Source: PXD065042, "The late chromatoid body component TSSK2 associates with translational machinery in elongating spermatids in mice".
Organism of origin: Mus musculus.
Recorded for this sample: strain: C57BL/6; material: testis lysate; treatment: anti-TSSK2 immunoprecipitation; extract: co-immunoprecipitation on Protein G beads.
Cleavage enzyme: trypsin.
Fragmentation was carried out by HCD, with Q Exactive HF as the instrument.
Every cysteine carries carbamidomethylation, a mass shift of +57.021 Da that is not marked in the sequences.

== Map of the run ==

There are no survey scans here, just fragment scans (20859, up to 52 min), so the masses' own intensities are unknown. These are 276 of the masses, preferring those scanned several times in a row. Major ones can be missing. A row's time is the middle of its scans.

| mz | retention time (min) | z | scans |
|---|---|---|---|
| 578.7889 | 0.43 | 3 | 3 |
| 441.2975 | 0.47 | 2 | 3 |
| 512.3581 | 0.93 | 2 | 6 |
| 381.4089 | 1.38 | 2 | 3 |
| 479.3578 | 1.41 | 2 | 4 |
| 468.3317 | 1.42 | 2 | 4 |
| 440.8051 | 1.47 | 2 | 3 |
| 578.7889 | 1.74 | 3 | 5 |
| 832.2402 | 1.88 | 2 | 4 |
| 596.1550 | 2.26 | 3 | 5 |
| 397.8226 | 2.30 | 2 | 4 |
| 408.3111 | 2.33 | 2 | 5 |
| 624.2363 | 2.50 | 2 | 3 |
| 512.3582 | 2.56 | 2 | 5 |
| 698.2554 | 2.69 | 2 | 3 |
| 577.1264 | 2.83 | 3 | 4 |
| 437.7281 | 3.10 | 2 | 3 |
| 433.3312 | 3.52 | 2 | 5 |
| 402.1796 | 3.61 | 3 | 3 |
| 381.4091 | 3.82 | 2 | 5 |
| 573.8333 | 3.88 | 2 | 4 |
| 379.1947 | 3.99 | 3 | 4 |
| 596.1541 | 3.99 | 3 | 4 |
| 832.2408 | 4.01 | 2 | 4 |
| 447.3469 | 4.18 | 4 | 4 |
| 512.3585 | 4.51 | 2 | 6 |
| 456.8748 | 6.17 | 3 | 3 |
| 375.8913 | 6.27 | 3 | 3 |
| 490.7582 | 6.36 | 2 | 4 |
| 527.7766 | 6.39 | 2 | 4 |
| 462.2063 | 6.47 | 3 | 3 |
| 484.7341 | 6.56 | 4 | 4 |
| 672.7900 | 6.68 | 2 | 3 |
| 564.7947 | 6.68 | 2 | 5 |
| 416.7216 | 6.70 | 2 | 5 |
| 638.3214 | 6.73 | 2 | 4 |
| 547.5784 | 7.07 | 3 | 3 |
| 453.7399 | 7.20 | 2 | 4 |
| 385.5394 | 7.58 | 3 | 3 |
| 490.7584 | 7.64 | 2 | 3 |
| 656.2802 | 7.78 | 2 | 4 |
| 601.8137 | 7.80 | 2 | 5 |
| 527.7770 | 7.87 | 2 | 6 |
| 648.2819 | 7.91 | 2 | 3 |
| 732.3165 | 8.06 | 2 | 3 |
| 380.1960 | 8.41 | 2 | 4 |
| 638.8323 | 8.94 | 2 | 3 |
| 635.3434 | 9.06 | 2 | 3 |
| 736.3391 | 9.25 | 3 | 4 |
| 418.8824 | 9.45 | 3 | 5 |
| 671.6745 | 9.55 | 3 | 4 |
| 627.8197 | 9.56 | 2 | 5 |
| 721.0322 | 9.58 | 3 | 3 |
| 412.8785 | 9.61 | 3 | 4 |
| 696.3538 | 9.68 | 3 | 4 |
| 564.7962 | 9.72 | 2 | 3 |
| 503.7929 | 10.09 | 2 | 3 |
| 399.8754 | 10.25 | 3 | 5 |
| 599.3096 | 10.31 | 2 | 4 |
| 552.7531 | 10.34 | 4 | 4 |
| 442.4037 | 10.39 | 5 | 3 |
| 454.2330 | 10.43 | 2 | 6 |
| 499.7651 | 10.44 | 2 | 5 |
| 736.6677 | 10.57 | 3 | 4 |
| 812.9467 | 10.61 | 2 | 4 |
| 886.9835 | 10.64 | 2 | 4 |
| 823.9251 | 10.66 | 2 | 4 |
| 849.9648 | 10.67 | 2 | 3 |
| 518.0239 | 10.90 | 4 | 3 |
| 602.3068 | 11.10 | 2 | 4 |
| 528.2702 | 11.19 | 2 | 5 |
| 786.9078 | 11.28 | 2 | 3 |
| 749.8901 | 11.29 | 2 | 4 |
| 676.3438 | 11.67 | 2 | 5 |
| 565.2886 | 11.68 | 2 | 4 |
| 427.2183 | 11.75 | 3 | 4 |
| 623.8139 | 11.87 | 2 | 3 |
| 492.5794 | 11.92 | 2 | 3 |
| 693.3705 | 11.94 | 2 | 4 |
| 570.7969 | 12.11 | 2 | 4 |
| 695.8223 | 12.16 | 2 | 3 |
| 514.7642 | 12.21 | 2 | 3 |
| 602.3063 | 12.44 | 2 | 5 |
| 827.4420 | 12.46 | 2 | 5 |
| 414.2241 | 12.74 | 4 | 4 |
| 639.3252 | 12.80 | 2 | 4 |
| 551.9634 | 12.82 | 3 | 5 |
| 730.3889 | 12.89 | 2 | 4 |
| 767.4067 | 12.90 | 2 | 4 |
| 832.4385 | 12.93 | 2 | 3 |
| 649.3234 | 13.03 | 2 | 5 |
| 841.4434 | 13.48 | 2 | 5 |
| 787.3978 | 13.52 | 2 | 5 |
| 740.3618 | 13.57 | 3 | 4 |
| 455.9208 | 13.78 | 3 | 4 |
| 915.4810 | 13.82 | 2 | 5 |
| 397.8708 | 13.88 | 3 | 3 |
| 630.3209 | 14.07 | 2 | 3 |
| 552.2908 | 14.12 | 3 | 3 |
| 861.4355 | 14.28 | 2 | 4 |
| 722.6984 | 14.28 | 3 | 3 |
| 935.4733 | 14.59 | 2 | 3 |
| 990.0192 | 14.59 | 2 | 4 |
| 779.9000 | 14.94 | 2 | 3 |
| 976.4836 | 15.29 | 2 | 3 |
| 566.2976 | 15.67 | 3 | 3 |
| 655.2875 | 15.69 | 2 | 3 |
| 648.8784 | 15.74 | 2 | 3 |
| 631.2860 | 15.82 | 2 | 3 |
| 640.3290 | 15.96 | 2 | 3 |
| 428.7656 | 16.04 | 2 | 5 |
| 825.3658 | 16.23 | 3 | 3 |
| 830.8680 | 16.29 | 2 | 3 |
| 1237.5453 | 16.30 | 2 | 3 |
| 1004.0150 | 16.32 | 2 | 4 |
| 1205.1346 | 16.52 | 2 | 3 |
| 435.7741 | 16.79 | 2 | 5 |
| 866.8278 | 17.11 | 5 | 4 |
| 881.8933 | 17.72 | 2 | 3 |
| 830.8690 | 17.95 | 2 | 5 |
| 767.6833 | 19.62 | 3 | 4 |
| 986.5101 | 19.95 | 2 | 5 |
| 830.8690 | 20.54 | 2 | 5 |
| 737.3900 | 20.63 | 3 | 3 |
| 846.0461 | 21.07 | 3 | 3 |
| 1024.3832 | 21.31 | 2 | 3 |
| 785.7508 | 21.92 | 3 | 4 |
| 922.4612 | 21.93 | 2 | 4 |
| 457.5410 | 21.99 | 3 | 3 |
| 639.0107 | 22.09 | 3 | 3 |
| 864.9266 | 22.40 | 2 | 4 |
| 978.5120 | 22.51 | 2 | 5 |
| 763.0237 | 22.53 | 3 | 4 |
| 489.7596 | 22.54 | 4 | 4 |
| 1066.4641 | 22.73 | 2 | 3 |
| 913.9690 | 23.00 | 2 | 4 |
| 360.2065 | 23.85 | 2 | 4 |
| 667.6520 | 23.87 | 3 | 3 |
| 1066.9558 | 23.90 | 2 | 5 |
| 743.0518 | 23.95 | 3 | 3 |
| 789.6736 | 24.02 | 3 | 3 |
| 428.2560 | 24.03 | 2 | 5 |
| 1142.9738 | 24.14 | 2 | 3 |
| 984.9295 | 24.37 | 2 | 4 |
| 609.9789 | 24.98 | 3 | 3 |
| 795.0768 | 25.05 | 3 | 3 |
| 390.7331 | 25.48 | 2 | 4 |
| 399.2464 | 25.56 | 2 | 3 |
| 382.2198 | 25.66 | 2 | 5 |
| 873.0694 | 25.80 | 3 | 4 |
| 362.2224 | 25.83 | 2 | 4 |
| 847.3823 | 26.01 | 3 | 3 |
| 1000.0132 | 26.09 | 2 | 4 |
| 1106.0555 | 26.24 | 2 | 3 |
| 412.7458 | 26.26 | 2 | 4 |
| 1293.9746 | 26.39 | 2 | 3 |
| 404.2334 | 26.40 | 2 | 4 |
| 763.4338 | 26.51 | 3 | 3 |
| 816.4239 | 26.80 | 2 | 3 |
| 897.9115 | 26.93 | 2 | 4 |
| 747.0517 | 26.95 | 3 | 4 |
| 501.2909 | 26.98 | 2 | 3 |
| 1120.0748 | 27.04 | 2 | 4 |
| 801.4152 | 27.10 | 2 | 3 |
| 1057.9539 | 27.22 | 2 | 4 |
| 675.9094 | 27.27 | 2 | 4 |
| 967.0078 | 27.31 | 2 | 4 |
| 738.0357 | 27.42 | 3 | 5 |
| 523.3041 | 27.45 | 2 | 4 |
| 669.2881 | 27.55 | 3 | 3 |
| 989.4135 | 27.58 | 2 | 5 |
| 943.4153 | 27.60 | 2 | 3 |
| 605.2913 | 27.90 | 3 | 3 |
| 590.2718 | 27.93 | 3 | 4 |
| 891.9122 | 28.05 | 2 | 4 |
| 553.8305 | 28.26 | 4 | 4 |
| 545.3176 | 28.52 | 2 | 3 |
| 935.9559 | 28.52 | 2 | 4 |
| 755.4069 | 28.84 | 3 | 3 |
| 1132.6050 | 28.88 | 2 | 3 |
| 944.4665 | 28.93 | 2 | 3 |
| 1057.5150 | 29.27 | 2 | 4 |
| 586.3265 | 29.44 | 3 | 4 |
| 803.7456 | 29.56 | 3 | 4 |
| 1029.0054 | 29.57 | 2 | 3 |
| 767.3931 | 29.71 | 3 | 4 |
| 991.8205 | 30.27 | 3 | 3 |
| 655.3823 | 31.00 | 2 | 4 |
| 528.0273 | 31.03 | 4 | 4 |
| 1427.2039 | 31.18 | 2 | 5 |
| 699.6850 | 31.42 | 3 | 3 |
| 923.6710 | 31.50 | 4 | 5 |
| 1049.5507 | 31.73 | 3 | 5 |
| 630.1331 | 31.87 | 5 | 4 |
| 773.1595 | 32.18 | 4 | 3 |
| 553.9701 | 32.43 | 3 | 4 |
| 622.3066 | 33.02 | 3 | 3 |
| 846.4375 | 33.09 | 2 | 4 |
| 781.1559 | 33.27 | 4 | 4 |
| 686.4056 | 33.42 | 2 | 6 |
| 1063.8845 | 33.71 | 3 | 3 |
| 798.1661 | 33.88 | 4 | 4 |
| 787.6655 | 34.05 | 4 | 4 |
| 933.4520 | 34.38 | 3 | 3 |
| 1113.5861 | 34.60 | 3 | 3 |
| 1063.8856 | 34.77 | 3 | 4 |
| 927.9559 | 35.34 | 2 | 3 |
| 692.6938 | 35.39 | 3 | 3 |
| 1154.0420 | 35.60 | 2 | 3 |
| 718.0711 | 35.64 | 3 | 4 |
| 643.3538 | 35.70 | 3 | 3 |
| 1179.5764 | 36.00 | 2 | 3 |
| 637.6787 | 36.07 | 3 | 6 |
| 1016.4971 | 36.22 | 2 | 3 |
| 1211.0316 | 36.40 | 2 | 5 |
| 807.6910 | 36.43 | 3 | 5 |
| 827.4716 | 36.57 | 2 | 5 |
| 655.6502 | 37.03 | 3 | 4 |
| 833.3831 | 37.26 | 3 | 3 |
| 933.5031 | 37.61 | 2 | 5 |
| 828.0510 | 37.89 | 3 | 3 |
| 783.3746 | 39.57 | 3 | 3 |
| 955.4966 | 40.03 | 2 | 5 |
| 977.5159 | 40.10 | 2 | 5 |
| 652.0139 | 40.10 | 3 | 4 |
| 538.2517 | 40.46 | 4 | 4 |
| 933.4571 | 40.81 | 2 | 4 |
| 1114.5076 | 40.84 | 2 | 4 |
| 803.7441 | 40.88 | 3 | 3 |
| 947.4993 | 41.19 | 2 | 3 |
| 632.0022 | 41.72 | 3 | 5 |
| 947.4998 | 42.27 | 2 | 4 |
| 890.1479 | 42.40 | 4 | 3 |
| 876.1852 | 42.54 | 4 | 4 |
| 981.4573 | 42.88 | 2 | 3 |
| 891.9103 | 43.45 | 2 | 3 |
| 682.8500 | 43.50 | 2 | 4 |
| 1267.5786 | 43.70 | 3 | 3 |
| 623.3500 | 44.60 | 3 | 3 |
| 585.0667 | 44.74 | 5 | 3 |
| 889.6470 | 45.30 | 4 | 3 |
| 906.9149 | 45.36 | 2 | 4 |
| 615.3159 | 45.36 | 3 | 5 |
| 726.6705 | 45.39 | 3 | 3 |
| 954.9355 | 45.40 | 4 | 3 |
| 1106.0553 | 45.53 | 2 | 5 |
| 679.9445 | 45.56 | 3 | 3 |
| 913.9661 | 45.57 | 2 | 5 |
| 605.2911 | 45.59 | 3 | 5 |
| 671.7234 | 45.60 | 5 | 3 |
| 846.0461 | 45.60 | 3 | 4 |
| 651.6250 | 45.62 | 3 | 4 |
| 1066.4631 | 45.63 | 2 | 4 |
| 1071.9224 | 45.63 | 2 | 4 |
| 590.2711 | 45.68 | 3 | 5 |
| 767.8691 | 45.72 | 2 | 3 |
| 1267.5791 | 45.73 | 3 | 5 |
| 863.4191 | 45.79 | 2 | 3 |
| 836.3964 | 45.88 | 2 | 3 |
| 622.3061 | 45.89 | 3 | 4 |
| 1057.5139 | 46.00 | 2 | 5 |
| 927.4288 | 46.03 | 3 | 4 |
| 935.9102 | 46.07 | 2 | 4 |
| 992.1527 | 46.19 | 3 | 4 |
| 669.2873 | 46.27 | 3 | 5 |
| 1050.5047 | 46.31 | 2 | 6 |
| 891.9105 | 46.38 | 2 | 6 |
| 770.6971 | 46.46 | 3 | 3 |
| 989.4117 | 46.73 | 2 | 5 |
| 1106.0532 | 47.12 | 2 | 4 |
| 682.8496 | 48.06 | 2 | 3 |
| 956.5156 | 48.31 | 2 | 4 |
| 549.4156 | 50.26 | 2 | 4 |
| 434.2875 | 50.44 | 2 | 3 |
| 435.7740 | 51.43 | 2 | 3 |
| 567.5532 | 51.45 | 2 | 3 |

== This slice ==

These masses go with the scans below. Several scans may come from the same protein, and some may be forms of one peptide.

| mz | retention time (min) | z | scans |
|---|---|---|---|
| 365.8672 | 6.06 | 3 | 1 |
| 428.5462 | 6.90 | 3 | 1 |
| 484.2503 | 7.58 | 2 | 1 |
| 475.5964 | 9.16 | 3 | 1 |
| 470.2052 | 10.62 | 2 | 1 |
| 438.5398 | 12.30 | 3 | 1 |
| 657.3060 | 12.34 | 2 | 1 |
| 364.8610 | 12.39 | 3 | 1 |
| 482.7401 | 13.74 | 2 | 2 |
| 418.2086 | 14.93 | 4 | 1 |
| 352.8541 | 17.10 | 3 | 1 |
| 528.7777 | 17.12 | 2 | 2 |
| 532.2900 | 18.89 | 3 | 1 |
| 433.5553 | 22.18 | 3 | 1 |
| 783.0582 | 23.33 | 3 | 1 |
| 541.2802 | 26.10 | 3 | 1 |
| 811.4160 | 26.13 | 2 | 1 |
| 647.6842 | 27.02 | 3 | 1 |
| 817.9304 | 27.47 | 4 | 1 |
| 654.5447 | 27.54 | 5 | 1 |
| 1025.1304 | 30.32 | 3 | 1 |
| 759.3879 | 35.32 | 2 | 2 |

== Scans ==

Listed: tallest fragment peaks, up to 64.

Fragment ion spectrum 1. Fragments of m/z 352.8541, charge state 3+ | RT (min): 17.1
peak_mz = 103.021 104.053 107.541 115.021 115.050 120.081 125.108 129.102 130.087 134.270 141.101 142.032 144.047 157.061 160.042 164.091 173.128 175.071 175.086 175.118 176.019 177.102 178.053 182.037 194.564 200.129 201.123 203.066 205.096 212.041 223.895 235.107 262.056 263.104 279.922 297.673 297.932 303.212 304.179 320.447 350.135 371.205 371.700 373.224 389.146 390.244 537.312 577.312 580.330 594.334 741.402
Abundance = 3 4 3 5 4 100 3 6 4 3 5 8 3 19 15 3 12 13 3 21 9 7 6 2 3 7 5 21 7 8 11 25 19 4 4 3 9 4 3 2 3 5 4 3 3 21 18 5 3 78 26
Candidates:
  LSDFGFSKR [99%]
Source protein: Testis-specific serine/threonine-protein kinase 2 (Tssk2, O54863) (or a close relative)
Peak identities: 120.081: F immonium | 173.128: a2 | 175.071: int. SD-CO | 175.118: y1 | 177.102: int. FG-CO | 201.123: b2 | 203.066: int. SD | 205.096: int. FG | 235.107: int. FS | 263.104: int. DF | 297.673: y5++ | 303.212: y2 | 350.135: int. SDF | 371.205: y6++ | 390.244: y3 | 537.312: y4 | 577.312: y5-NH3 | 594.334: y5 | 741.402: y6

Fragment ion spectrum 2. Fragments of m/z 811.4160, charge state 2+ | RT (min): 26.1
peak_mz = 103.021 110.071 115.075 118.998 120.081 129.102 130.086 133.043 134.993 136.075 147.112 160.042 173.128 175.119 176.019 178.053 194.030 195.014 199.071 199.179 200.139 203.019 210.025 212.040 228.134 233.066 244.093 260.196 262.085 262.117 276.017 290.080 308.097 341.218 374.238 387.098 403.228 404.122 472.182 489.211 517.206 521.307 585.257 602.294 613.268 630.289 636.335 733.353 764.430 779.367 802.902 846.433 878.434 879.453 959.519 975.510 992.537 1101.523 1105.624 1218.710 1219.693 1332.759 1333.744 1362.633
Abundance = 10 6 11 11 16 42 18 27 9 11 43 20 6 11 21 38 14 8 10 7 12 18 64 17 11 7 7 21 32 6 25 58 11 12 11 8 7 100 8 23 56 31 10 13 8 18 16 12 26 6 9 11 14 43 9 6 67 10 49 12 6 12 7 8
Candidates:
  CENLLLDKDFNIK [99%]
Source protein: Testis-specific serine/threonine-protein kinase 2 (Tssk2, O54863) (or a close relative)
Peak identities: 120.081: F immonium | 129.102: y1-H2O | 130.086: y1-NH3 | 133.043: a1 | 147.112: y1 | 200.139: int. NL-CO | 228.134: int. NL | 244.093: int. EN | 260.196: y2 | 262.085: a2 | 262.117: int. FN | 290.080: b2 | 341.218: int. NLL | 374.238: y3 | 387.098: b3-NH3 | 404.122: b3 | 489.211: a4 | 517.206: b4 | 521.307: y4 | 602.294: a5 | 613.268: b5-NH3 | 630.289: b5 | 636.335: y5 | 764.430: y6 | 802.902: p-NH3++ | 879.453: y7 | 975.510: y8-NH3 | 992.537: y8 | 1101.523: b9 | 1105.624: y9 | 1218.710: y10 | 1332.759: y11 | 1362.633: b11

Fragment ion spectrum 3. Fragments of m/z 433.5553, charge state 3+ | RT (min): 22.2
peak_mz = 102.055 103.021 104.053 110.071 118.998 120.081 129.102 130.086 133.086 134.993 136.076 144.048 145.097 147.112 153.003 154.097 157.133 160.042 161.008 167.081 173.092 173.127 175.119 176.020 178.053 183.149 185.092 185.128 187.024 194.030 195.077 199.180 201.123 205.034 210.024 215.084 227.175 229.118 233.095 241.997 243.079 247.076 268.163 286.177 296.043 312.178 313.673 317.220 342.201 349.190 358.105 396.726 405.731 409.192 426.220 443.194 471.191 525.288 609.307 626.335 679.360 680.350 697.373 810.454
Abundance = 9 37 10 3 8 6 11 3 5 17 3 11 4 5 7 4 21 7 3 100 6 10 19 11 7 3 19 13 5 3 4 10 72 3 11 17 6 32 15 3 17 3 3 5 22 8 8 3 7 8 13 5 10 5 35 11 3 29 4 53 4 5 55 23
Candidates:
  EMDILATVNHR [99%]
Source protein: Testis-specific serine/threonine-protein kinase 2 (Tssk2, O54863)
Peak identities: 102.055: a1 | 104.053: M immonium | 110.071: H immonium | 175.119: y1 | 233.095: a2 | 243.079: b2-H2O | 268.163: int. LAT-H2O | 286.177: int. LAT | 312.178: y2 | 313.673: y5++ | 342.201: int. DIL | 349.190: y6++ | 358.105: b3-H2O | 396.726: y7-H2O++ | 405.731: y7++ | 409.192: y3-NH3 | 426.220: y3 | 471.191: b4-H2O | 525.288: y4 | 609.307: y5-NH3 | 626.335: y5 | 679.360: y6-H2O | 680.350: y6-NH3 | 697.373: y6 | 810.454: y7

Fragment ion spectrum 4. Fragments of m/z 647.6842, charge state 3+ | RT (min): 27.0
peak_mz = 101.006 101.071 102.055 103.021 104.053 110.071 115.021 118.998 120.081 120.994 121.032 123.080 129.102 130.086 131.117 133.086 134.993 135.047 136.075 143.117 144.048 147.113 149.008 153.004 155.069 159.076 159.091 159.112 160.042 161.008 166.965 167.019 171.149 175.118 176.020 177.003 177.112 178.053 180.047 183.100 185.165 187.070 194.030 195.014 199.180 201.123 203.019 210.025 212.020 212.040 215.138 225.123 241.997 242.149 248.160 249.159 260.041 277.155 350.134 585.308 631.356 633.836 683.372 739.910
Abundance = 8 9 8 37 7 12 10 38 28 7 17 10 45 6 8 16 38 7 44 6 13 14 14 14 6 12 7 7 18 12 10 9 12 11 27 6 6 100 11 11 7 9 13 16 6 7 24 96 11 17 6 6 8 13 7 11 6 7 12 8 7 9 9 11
Candidates:
  GEYILVGGSDKQVSLFTK [90%]
Source protein: Intraflagellar transport protein 122 homolog (Ift122, Q6NWV3)
Peak identities: 101.071: Q immonium | 102.055: E immonium | 120.081: F immonium | 129.102: y1-H2O | 130.086: y1-NH3 | 136.075: Y immonium | 147.113: y1 | 159.076: a2 | 187.070: b2 | 248.160: y2 | 350.134: b3 | 633.836: y12++ | 683.372: y13++ | 739.910: y14++

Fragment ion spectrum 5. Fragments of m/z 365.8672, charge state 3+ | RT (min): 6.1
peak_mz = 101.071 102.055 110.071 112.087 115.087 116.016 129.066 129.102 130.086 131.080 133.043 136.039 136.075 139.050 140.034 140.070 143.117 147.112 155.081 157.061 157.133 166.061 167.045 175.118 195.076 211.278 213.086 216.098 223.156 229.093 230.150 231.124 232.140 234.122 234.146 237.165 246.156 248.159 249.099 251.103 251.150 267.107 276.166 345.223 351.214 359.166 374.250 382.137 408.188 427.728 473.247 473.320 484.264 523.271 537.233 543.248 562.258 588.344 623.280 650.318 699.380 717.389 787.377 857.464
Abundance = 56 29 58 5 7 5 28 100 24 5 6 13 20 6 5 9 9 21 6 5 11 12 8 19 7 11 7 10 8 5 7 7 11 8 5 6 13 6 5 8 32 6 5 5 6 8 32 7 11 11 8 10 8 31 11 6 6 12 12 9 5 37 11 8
Candidates:
  GALHEDVARK [99%]
Source protein: Testis-specific serine/threonine-protein kinase 2 (Tssk2, O54863)
Peak identities: 101.071: a2 | 102.055: E immonium | 110.071: H immonium | 112.087: R-NH3 immonium | 129.066: b2 | 129.102: y1-H2O | 130.086: y1-NH3 | 147.112: y1 | 237.165: y4++ | 374.250: y3 | 382.137: int. HED | 427.728: y7++ | 473.320: y4 | 484.264: y8++ | 588.344: y5 | 623.280: b6 | 699.380: y6-H2O | 717.389: y6
Probable second peptide in the scan: NEEATKHLECTK/4 at m/z 365.68, with 248.159: y2 | 408.188: y3 | 537.233: y4 | 650.318: y5 | 787.377: y6

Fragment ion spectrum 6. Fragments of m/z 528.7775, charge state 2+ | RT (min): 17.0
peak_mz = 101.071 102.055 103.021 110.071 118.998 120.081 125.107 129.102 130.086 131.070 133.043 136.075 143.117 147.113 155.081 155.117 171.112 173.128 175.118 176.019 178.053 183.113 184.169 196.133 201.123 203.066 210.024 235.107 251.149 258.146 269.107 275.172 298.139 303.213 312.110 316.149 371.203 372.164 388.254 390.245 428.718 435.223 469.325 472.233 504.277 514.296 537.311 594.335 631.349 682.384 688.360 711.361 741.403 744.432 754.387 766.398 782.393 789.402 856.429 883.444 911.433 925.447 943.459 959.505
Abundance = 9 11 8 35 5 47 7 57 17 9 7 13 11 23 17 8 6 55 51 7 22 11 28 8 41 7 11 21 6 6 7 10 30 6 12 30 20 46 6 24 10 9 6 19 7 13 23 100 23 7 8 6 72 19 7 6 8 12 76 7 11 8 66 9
Same neutral mass as scan 1, in a different charge state and at about the same time. The peaks in common include scan 1's b2, y1, y2, y3, y4, y5, y6 and y6++.
Candidates:
  LSDFGFSKR [99%]
Source protein: Testis-specific serine/threonine-protein kinase 2 (Tssk2, O54863) (or a close relative)
Peak identities: 120.081: F immonium | 173.128: a2 | 175.118: y1 | 183.113: b2-H2O | 201.123: b2 | 203.066: int. SD | 235.107: int. FS | 298.139: b3-H2O | 303.213: y2 | 316.149: b3 | 371.203: y6++ | 390.245: y3 | 428.718: y7++ | 472.233: y8++ | 537.311: y4 | 594.335: y5 | 741.403: y6 | 856.429: y7 | 925.447: y8-H2O | 943.459: y8

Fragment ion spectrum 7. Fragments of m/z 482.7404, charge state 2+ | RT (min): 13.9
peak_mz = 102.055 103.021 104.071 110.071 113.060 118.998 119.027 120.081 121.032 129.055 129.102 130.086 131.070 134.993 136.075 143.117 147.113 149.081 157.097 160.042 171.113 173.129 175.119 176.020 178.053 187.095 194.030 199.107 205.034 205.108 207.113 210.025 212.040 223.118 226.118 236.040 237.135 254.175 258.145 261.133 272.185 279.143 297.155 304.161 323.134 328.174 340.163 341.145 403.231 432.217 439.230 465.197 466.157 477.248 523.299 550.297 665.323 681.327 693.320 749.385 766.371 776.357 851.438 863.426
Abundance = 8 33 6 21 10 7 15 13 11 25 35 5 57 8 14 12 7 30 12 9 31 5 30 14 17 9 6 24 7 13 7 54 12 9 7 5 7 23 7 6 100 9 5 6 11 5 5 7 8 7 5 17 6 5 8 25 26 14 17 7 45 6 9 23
Candidates:
  TPTDFVER [99%]
Source protein: Testis-specific serine/threonine-protein kinase 2 (Tssk2, O54863)
Peak identities: 102.055: E immonium | 120.081: F immonium | 171.113: a2 | 175.119: y1 | 199.107: b2 | 304.161: y2 | 403.231: y3 | 432.217: y7++ | 550.297: y4 | 665.323: y5 | 766.371: y6 | 863.426: y7

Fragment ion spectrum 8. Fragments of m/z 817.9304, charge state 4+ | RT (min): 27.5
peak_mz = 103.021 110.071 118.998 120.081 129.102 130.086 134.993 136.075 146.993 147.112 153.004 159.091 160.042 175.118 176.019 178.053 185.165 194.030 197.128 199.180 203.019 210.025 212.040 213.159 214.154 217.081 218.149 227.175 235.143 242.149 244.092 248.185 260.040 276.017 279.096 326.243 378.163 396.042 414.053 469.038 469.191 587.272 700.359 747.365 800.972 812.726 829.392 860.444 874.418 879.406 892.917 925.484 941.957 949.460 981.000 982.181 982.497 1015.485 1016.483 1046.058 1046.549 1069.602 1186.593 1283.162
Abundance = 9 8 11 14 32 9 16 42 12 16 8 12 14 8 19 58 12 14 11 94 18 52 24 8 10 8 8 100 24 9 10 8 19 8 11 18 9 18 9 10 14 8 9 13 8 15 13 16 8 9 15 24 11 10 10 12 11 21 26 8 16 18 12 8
Candidates:
  LLVYDTSDGTLLQPLKGHKDTVYCVAYAK [90%]
Source protein: Intraflagellar transport protein 122 homolog (Ift122, Q6NWV3)
Peak identities: 110.071: H immonium | 129.102: y1-H2O | 130.086: y1-NH3 | 136.075: Y immonium | 147.112: y1 | 199.180: a2 | 218.149: y2 | 227.175: b2 | 326.243: b3 | 378.163: int. VYD | 747.365: y13-H2O++ | 874.418: y7 | 925.484: y16++ | 981.000: y17-NH3++ | 1046.058: y18++

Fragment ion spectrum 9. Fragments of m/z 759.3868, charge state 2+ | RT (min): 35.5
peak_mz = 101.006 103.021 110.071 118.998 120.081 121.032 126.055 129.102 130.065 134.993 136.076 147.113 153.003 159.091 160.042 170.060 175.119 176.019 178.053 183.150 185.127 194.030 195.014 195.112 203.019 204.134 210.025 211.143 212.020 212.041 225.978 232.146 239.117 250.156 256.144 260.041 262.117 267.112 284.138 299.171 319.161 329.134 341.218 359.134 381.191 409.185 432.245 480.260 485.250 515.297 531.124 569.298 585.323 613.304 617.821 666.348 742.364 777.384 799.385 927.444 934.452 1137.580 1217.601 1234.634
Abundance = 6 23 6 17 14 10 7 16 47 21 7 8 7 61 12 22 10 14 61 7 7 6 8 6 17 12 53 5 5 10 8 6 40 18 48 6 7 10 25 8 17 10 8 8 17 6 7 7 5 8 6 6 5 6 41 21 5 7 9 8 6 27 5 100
Candidates:
  WPPPLQWQYFR [99%]
Source protein: Intraflagellar transport protein 122 homolog (Ift122, Q6NWV3)
Peak identities: 120.081: F immonium | 136.076: Y immonium | 159.091: W immonium | 175.119: y1 | 183.150: int. PL-CO | 195.112: int. PP | 211.143: int. PL | 256.144: a2 | 284.138: b2 | 381.191: b3 | 485.250: y3 | 569.298: y8++ | 613.304: y4 | 617.821: y9++ | 666.348: y10++ | 799.385: y5 | 927.444: y6 | 1137.580: y8 | 1217.601: y9-NH3 | 1234.634: y9

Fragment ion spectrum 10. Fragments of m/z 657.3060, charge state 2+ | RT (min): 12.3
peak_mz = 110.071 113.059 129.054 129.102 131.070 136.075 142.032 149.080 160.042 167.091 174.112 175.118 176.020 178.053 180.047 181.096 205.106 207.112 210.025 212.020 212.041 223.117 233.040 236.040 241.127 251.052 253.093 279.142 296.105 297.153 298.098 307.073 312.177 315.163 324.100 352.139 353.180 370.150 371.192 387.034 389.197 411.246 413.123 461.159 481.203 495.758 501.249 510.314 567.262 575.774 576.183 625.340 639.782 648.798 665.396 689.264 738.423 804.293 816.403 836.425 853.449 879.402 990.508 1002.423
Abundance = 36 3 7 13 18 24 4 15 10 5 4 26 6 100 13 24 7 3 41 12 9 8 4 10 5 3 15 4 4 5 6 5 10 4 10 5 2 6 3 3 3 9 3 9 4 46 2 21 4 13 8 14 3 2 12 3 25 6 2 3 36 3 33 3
Candidates:
  YCHDLDVVHR [99%]
Source protein: Testis-specific serine/threonine-protein kinase 2 (Tssk2, O54863) (or a close relative)
Peak identities: 110.071: H immonium | 136.075: Y immonium | 175.118: y1 | 253.093: int. HD | 296.105: a2 | 298.098: int. CH | 312.177: y2 | 324.100: b2 | 411.246: y3 | 413.123: int. CHD | 461.159: b3 | 481.203: int. HDLD | 495.758: y8++ | 510.314: y4 | 567.262: y9-NH3++ | 575.774: y9++ | 576.183: b4 | 625.340: y5 | 689.264: b5 | 738.423: y6 | 804.293: b6 | 836.425: y7-NH3 | 853.449: y7 | 990.508: y8 | 1002.423: b8

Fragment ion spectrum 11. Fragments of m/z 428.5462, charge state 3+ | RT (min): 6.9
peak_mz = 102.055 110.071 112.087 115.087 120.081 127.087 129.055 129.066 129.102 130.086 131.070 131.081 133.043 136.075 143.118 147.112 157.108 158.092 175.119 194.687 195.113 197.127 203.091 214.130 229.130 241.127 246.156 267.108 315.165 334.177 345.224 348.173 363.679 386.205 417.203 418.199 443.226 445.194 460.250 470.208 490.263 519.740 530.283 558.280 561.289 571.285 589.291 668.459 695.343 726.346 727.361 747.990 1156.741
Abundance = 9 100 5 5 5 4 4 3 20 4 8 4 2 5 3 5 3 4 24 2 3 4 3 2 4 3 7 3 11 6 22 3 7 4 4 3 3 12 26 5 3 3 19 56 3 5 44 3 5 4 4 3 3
Candidates:
  CRGALHEDVAR [99%]
Source protein: Testis-specific serine/threonine-protein kinase 2 (Tssk2, O54863)
Peak identities: 102.055: E immonium | 110.071: H immonium | 112.087: R-NH3 immonium | 129.066: int. GA | 133.043: a1 | 157.108: y1-H2O | 158.092: y1-NH3 | 175.119: y1 | 214.130: int. RG | 229.130: y2-NH3 | 246.156: y2 | 267.108: int. HE | 345.224: y3 | 348.173: b6++ | 363.679: y6++ | 417.203: a4 | 443.226: y4-NH3 | 445.194: b4 | 460.250: y4 | 470.208: b8++ | 519.740: b9++ | 530.283: a5 | 558.280: b5 | 571.285: y5-H2O | 589.291: y5 | 695.343: b6 | 726.346: y6

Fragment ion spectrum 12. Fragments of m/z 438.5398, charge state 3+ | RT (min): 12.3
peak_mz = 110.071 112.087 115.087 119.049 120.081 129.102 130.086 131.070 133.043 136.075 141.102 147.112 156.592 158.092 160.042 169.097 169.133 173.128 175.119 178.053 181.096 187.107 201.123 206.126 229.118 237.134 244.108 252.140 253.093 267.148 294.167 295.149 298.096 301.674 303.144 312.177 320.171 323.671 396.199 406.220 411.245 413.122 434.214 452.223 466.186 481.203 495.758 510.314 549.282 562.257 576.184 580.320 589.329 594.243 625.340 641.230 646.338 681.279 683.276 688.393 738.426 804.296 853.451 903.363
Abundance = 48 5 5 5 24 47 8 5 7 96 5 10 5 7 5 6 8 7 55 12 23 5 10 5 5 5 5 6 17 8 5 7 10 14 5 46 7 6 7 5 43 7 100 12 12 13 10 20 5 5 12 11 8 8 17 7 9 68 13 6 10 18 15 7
The same neutral mass as scan 10, at another charge and at about the same time. Recurring here: that scan's y1, y2, y3, y4, y5, y6, y7 and y8++.
Candidates:
  YCHDLDVVHR [99%]
Source protein: Testis-specific serine/threonine-protein kinase 2 (Tssk2, O54863) (or a close relative)
Peak identities: 110.071: H immonium | 112.087: R-NH3 immonium | 133.043: C(cam) immonium | 136.075: Y immonium | 156.592: y2++ | 158.092: y1-NH3 | 175.119: y1 | 201.123: int. DL-CO | 206.126: y3++ | 229.118: int. DL | 237.134: int. VH | 253.093: int. HD | 294.167: y2-H2O | 295.149: y2-NH3 | 298.096: int. CH | 312.177: y2 | 411.245: y3 | 413.122: int. CHD | 481.203: int. HDLD | 495.758: y8++ | 510.314: y4 | 576.184: b4 | 625.340: y5 | 738.426: y6 | 804.296: b6 | 853.451: y7 | 903.363: b7

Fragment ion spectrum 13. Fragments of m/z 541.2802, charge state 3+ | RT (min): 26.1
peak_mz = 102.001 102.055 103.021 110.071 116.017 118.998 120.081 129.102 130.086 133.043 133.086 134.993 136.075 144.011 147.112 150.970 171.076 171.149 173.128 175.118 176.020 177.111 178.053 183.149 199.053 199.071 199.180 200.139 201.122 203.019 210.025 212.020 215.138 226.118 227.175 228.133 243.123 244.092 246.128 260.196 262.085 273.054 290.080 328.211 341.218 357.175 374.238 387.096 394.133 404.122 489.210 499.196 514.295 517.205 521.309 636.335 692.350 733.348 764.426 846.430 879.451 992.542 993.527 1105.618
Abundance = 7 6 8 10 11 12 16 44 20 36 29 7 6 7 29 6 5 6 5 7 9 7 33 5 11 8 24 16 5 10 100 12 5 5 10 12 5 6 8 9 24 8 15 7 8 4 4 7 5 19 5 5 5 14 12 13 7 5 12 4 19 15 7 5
Same neutral mass as scan 2, at another charge and at about the same time. Shared peaks include that scan's y2, y3, y4, y5, y6, y7, y8 and y9.
Candidates:
  CENLLLDKDFNIK [99%]
Source protein: Testis-specific serine/threonine-protein kinase 2 (Tssk2, O54863) (or a close relative)
Peak identities: 102.055: E immonium | 120.081: F immonium | 129.102: y1-H2O | 130.086: y1-NH3 | 133.043: a1 | 147.112: y1 | 260.196: y2 | 262.085: a2 | 290.080: b2 | 341.218: int. NLL | 357.175: int. ENL | 374.238: y3 | 387.096: b3-NH3 | 404.122: b3 | 489.210: a4 | 499.196: b4-H2O | 517.205: b4 | 521.309: y4 | 636.335: y5 | 764.426: y6 | 879.451: y7 | 992.542: y8 | 1105.618: y9

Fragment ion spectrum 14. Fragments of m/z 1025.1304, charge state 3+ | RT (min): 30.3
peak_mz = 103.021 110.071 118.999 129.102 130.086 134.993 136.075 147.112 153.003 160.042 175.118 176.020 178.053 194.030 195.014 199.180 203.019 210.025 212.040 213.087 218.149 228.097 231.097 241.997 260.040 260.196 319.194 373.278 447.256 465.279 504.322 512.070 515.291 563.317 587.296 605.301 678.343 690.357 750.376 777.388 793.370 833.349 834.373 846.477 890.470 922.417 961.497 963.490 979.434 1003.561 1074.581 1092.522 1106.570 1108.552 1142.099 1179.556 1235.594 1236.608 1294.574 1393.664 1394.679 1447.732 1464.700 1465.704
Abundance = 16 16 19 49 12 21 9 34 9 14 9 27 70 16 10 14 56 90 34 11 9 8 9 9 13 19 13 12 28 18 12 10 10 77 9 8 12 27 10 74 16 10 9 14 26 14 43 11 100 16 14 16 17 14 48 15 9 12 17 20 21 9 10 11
Candidates:
  ETSSNNSQTLKLDETMDSIGEDDPFTAK [90%]
Source protein: Intraflagellar transport protein 122 homolog (Ift122, Q6NWV3)
Peak identities: 129.102: y1-H2O | 130.086: y1-NH3 | 147.112: y1 | 213.087: b2-H2O | 218.149: y2 | 231.097: b2 | 319.194: y3 | 563.317: y5 | 678.343: y6 | 793.370: y7 | 922.417: y8 | 979.434: y9 | 1092.522: y10 | 1179.556: y11 | 1294.574: y12

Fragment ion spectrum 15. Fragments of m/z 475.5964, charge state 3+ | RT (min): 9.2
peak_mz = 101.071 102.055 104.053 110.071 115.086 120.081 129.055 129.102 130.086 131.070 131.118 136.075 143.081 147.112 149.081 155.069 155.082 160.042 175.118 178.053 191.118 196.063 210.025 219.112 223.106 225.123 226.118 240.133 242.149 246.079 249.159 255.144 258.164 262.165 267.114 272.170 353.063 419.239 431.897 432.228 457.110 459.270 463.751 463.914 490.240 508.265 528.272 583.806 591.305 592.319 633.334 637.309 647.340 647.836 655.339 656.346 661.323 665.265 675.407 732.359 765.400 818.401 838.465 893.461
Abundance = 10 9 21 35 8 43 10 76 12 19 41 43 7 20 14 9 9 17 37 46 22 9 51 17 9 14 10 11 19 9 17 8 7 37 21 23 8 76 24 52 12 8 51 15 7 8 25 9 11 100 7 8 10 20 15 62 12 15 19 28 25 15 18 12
Candidates:
  IQKEHRVDFPR [99%]
Source protein: Testis-specific serine/threonine-protein kinase 2 (Tssk2, O54863)
Peak identities: 101.071: Q immonium | 102.055: E immonium | 110.071: H immonium | 120.081: F immonium | 175.118: y1 | 225.123: b2-NH3 | 242.149: b2 | 255.144: y2-NH3 | 272.170: y2 | 419.239: y3 | 463.751: y7++ | 508.265: int. HRVD | 528.272: y8++ | 583.806: y9-NH3++ | 592.319: y9++ | 633.334: y5 | 647.340: y10-H2O++ | 647.836: y10-NH3++ | 656.346: y10++

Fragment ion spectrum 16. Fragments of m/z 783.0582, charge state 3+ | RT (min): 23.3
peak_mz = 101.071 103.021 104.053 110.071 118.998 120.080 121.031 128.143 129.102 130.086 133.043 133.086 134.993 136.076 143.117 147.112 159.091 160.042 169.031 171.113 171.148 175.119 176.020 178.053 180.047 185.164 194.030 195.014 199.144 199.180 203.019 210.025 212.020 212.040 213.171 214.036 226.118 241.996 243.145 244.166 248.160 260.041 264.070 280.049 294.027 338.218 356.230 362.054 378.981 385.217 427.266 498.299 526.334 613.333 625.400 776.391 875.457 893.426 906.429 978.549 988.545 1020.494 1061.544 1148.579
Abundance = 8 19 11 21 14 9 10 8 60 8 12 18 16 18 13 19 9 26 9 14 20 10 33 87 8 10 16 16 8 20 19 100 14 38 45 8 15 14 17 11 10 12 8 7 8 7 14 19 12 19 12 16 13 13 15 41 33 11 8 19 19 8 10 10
Candidates:
  NKLAVVDENDTCLVYDIHTK [99%]
Source protein: Intraflagellar transport protein 122 homolog (Ift122, Q6NWV3)
Peak identities: 110.071: H immonium | 129.102: y1-H2O | 130.086: y1-NH3 | 133.043: C(cam) immonium | 136.076: Y immonium | 147.112: y1 | 226.118: b2-NH3 | 243.145: b2 | 248.160: y2 | 338.218: b3-H2O | 356.230: b3 | 385.217: y3 | 427.266: b4 | 498.299: y4 | 526.334: b5 | 613.333: y5 | 625.400: b6 | 776.391: y6 | 875.457: y7 | 988.545: y8 | 1148.579: y9

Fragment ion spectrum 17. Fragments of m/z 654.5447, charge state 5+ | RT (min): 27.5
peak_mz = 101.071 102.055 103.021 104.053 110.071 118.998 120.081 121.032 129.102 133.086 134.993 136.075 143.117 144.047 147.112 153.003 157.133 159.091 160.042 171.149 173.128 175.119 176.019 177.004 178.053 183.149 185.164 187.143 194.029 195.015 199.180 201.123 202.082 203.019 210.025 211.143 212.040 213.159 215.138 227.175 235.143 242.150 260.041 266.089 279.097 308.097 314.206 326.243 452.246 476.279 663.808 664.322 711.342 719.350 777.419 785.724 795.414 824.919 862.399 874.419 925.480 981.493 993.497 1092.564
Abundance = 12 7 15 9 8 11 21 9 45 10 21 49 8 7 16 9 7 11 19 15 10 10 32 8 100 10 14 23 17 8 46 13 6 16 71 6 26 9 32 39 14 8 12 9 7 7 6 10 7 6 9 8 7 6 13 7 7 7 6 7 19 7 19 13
The same neutral mass as scan 8, at another charge and at about the same time. The peaks in common include scan 8's b2, b3, y1, y7 and y16++.
Candidates:
  LLVYDTSDGTLLQPLKGHKDTVYCVAYAK [90%]
Source protein: Intraflagellar transport protein 122 homolog (Ift122, Q6NWV3)
Peak identities: 101.071: Q immonium | 110.071: H immonium | 129.102: y1-H2O | 136.075: Y immonium | 147.112: y1 | 199.180: a2 | 201.123: y2-NH3 | 227.175: b2 | 326.243: b3 | 452.246: y4 | 711.342: y6 | 719.350: y12-NH3++ | 874.419: y7 | 925.480: y16++

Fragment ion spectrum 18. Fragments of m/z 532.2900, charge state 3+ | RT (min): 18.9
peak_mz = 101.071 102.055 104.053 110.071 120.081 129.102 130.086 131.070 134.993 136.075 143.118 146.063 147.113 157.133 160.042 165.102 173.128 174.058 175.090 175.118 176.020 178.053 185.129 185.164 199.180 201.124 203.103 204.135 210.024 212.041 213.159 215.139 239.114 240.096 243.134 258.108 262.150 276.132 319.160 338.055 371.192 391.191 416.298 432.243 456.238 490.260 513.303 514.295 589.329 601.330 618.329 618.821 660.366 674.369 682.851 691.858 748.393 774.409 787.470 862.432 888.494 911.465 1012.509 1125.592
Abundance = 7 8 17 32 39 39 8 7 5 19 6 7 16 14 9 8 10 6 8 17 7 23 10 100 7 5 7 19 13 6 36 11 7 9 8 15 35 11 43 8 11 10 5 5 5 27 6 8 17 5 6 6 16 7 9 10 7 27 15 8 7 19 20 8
Candidates:
  VLEQLTHNAVVESR [99%]
Source protein: Intraflagellar transport protein 122 homolog (Ift122, Q6NWV3)
Peak identities: 101.071: Q immonium | 102.055: E immonium | 110.071: H immonium | 175.118: y1 | 185.164: a2 | 213.159: b2 | 215.139: int. LT | 239.114: int. TH | 240.096: int. EQ-H2O | 243.134: int. LE | 258.108: int. EQ | 262.150: y2 | 371.192: int. LEQ | 391.191: y3 | 456.238: y8++ | 490.260: y4 | 589.329: y5 | 618.329: y11-H2O++ | 618.821: y11-NH3++ | 660.366: y6 | 682.851: y12-H2O++ | 691.858: y12++ | 748.393: y13++ | 774.409: y7 | 911.465: y8 | 1012.509: y9 | 1125.592: y10

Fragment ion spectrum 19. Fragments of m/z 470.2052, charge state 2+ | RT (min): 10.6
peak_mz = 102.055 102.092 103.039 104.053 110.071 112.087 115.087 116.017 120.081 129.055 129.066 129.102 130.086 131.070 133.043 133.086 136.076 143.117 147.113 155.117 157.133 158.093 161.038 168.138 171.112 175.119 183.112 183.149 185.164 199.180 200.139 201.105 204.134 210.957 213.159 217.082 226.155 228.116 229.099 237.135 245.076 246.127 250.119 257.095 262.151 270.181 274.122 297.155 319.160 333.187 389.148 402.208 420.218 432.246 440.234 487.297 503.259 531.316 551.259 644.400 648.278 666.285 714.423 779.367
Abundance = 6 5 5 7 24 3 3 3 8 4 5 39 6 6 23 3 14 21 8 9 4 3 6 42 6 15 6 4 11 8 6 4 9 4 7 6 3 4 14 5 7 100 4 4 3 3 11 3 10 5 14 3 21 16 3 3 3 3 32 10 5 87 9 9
Candidates:
  CLDMSASR [99%]
Source protein: Intraflagellar transport protein 122 homolog (Ift122, Q6NWV3)
Peak identities: 104.053: M immonium | 112.087: R-NH3 immonium | 133.043: a1 | 158.093: y1-NH3 | 175.119: y1 | 246.127: a2 | 262.151: y2 | 274.122: b2 | 333.187: y3 | 389.148: b3 | 402.208: y4-H2O | 420.218: y4 | 551.259: y5 | 648.278: y6-H2O | 666.285: y6 | 779.367: y7

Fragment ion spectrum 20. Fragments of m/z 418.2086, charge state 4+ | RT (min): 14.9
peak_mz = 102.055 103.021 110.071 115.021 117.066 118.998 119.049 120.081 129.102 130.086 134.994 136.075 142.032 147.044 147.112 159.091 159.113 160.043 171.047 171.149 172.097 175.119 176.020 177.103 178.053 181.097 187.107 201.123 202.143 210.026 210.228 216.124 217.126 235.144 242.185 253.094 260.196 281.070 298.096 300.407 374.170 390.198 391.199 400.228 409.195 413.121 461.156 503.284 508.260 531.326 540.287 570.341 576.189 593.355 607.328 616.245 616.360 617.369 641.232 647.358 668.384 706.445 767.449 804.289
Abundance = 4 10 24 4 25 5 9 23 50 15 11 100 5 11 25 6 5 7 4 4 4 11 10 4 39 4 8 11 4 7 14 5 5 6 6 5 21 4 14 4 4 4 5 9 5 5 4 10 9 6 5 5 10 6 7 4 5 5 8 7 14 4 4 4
Against scan 12, this peptide measures about 356.21 Da heavier. Shared peaks include scan 12's b4 and b6. Shifted by that mass: scan 12's y1 to 531.326 (y4 here), y2 to 668.384 (y5 here), y3 to 767.449 (y6 here).
Candidates:
  YCHDLDVVHRDLK [99%]
Source protein: Testis-specific serine/threonine-protein kinase 2 (Tssk2, O54863) (or a close relative)
Peak identities: 110.071: H immonium | 129.102: y1-H2O | 130.086: y1-NH3 | 136.075: Y immonium | 147.112: y1 | 242.185: y2-H2O | 260.196: y2 | 409.195: int. HRD | 413.121: int. CHD | 461.156: b3 | 508.260: int. VHRD | 531.326: y4 | 576.189: b4 | 668.384: y5 | 767.449: y6 | 804.289: b6

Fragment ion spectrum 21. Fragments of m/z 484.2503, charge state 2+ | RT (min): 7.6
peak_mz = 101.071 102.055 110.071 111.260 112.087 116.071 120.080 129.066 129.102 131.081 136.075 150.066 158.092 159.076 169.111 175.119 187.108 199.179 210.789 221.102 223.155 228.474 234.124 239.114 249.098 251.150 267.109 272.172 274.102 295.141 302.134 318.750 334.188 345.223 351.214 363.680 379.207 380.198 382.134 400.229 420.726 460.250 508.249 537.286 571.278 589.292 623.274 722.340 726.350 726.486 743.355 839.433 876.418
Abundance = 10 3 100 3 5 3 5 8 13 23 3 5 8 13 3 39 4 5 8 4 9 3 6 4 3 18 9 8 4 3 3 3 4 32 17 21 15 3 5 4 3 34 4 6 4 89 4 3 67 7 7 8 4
Against scan 5, the neutral mass is about 128.09 Da lighter. Recurring here: that scan's b2 and b6. Shifted by that mass, divided by the ion's charge: that scan's y4 to 345.223 (y3 here), y5 to 460.250 (y4 here), y6 to 589.292 (y5 here), y7++ to 363.680 (y6++ here).
Candidates:
  GALHEDVAR [99%]
Source protein: Testis-specific serine/threonine-protein kinase 2 (Tssk2, O54863)
Peak identities: 101.071: a2 | 102.055: E immonium | 110.071: H immonium | 112.087: R-NH3 immonium | 129.066: b2 | 158.092: y1-NH3 | 175.119: y1 | 223.155: int. LH-CO | 239.114: int. HE-CO | 249.098: int. HE-H2O | 251.150: int. LH | 267.109: int. HE | 345.223: y3 | 351.214: a4 | 363.680: y6++ | 379.207: b4 | 382.134: int. HED | 460.250: y4 | 508.249: b5 | 571.278: y5-H2O | 589.292: y5 | 623.274: b6 | 722.340: b7 | 726.350: y6 | 839.433: y7

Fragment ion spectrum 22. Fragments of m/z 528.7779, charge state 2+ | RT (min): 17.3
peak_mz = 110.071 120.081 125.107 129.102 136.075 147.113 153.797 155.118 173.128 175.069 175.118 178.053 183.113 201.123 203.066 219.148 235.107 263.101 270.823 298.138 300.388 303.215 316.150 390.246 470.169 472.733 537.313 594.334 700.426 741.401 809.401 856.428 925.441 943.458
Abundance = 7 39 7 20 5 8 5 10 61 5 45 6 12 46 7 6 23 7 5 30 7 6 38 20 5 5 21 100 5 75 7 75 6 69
Same neutral mass as scan 1, at another charge and at about the same time. Shared peaks include that scan's b2, y1, y2, y3, y4, y5 and y6.
Candidates:
  LSDFGFSKR [99%]
Source protein: Testis-specific serine/threonine-protein kinase 2 (Tssk2, O54863) (or a close relative)
Peak identities: 120.081: F immonium | 173.128: a2 | 175.069: int. SD-CO | 175.118: y1 | 183.113: b2-H2O | 201.123: b2 | 203.066: int. SD | 235.107: int. FS | 263.101: int. DF | 298.138: b3-H2O | 303.215: y2 | 316.150: b3 | 390.246: y3 | 537.313: y4 | 594.334: y5 | 741.401: y6 | 856.428: y7 | 925.441: y8-H2O | 943.458: y8

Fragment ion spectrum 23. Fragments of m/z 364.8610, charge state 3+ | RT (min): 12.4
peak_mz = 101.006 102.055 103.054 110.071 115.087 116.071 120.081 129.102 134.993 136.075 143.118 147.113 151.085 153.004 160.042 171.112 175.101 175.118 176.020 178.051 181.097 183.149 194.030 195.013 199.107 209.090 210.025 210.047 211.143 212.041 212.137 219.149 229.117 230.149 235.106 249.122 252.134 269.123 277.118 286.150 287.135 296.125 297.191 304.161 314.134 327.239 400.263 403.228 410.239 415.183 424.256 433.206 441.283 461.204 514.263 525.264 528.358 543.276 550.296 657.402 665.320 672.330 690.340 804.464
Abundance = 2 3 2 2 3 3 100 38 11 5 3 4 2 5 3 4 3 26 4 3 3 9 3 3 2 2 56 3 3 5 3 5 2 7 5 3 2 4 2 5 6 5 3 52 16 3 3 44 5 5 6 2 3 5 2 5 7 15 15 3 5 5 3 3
Against scan 7, the neutral mass is about 128.09 Da heavier. The peaks in common include that scan's y1, y2, y3, y4 and y5.
Candidates:
  KTPTDFVER [99%]
Source protein: Testis-specific serine/threonine-protein kinase 2 (Tssk2, O54863)
Peak identities: 102.055: E immonium | 120.081: F immonium | 171.112: int. TP-CO | 175.118: y1 | 181.097: int. TP-H2O | 199.107: int. TP | 212.137: b2-H2O | 229.117: int. VE | 230.149: b2 | 286.150: y2-H2O | 287.135: y2-NH3 | 296.125: int. PTD-H2O | 304.161: y2 | 314.134: int. PTD | 403.228: y3 | 410.239: b4-H2O | 415.183: int. TPTD | 461.204: int. PTDF | 525.264: b5-H2O | 543.276: b5 | 550.296: y4 | 665.320: y5 | 672.330: b6-H2O | 690.340: b6
Probable second peptide in the scan: KVVNPLFEKRPK/4 at m/z 364.48, with 147.113: y1 | 327.239: b3 | 400.263: y3 | 441.283: b4 | 528.358: y4 | 657.402: y5

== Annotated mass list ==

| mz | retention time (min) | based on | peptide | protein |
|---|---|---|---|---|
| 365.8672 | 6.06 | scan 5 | GALHEDVARK | Tssk2 |
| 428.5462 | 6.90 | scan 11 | CRGALHEDVAR | Tssk2 |
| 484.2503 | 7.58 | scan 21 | GALHEDVAR | Tssk2 |
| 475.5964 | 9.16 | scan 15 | IQKEHRVDFPR | Tssk2 |
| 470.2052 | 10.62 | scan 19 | CLDMSASR | Ift122 |
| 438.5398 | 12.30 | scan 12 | YCHDLDVVHR | Tssk2 (or a close relative) |
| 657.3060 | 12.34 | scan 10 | YCHDLDVVHR | Tssk2 (or a close relative) |
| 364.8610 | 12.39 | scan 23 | KTPTDFVER | Tssk2 |
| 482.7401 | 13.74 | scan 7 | TPTDFVER | Tssk2 |
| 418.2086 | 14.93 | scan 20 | YCHDLDVVHRDLK | Tssk2 (or a close relative) |
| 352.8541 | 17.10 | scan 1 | LSDFGFSKR | Tssk2 (or a close relative) |
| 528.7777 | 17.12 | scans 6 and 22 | LSDFGFSKR | Tssk2 (or a close relative) |
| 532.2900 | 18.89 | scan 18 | VLEQLTHNAVVESR | Ift122 |
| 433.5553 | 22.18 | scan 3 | EMDILATVNHR | Tssk2 |
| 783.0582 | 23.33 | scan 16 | NKLAVVDENDTCLVYDIHTK | Ift122 |
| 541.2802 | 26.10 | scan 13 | CENLLLDKDFNIK | Tssk2 (or a close relative) |
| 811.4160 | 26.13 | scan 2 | CENLLLDKDFNIK | Tssk2 (or a close relative) |
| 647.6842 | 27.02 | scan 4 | GEYILVGGSDKQVSLFTK | Ift122 |
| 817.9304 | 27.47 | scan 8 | LLVYDTSDGTLLQPLKGHKDTVYCVAYAK | Ift122 |
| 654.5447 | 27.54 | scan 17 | LLVYDTSDGTLLQPLKGHKDTVYCVAYAK | Ift122 |
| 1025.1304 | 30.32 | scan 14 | ETSSNNSQTLKLDETMDSIGEDDPFTAK | Ift122 |
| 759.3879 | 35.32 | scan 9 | WPPPLQWQYFR | Ift122 |

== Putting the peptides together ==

- Scans 1, 2, 3, 5, 6, 7, 10, 11, 12, 13, 15, 20, 21, 22 and 23: 11 peptides of Testis-specific serine/threonine-protein kinase 2 (Tssk2, O54863). These scans cover residues 47-55, 60-70, 104-115, 126-160 and 227-237 of its 358 residues. 4 of the peptides could also come from a close relative.
- Scans 4, 8, 9, 14, 16, 17, 18 and 19: 7 peptides of Intraflagellar transport protein 122 homolog (Ift122, Q6NWV3). These scans cover residues 35-63, 233-250, 460-487, 838-851, 1067-1094 and 1127-1137 of its 1182 residues.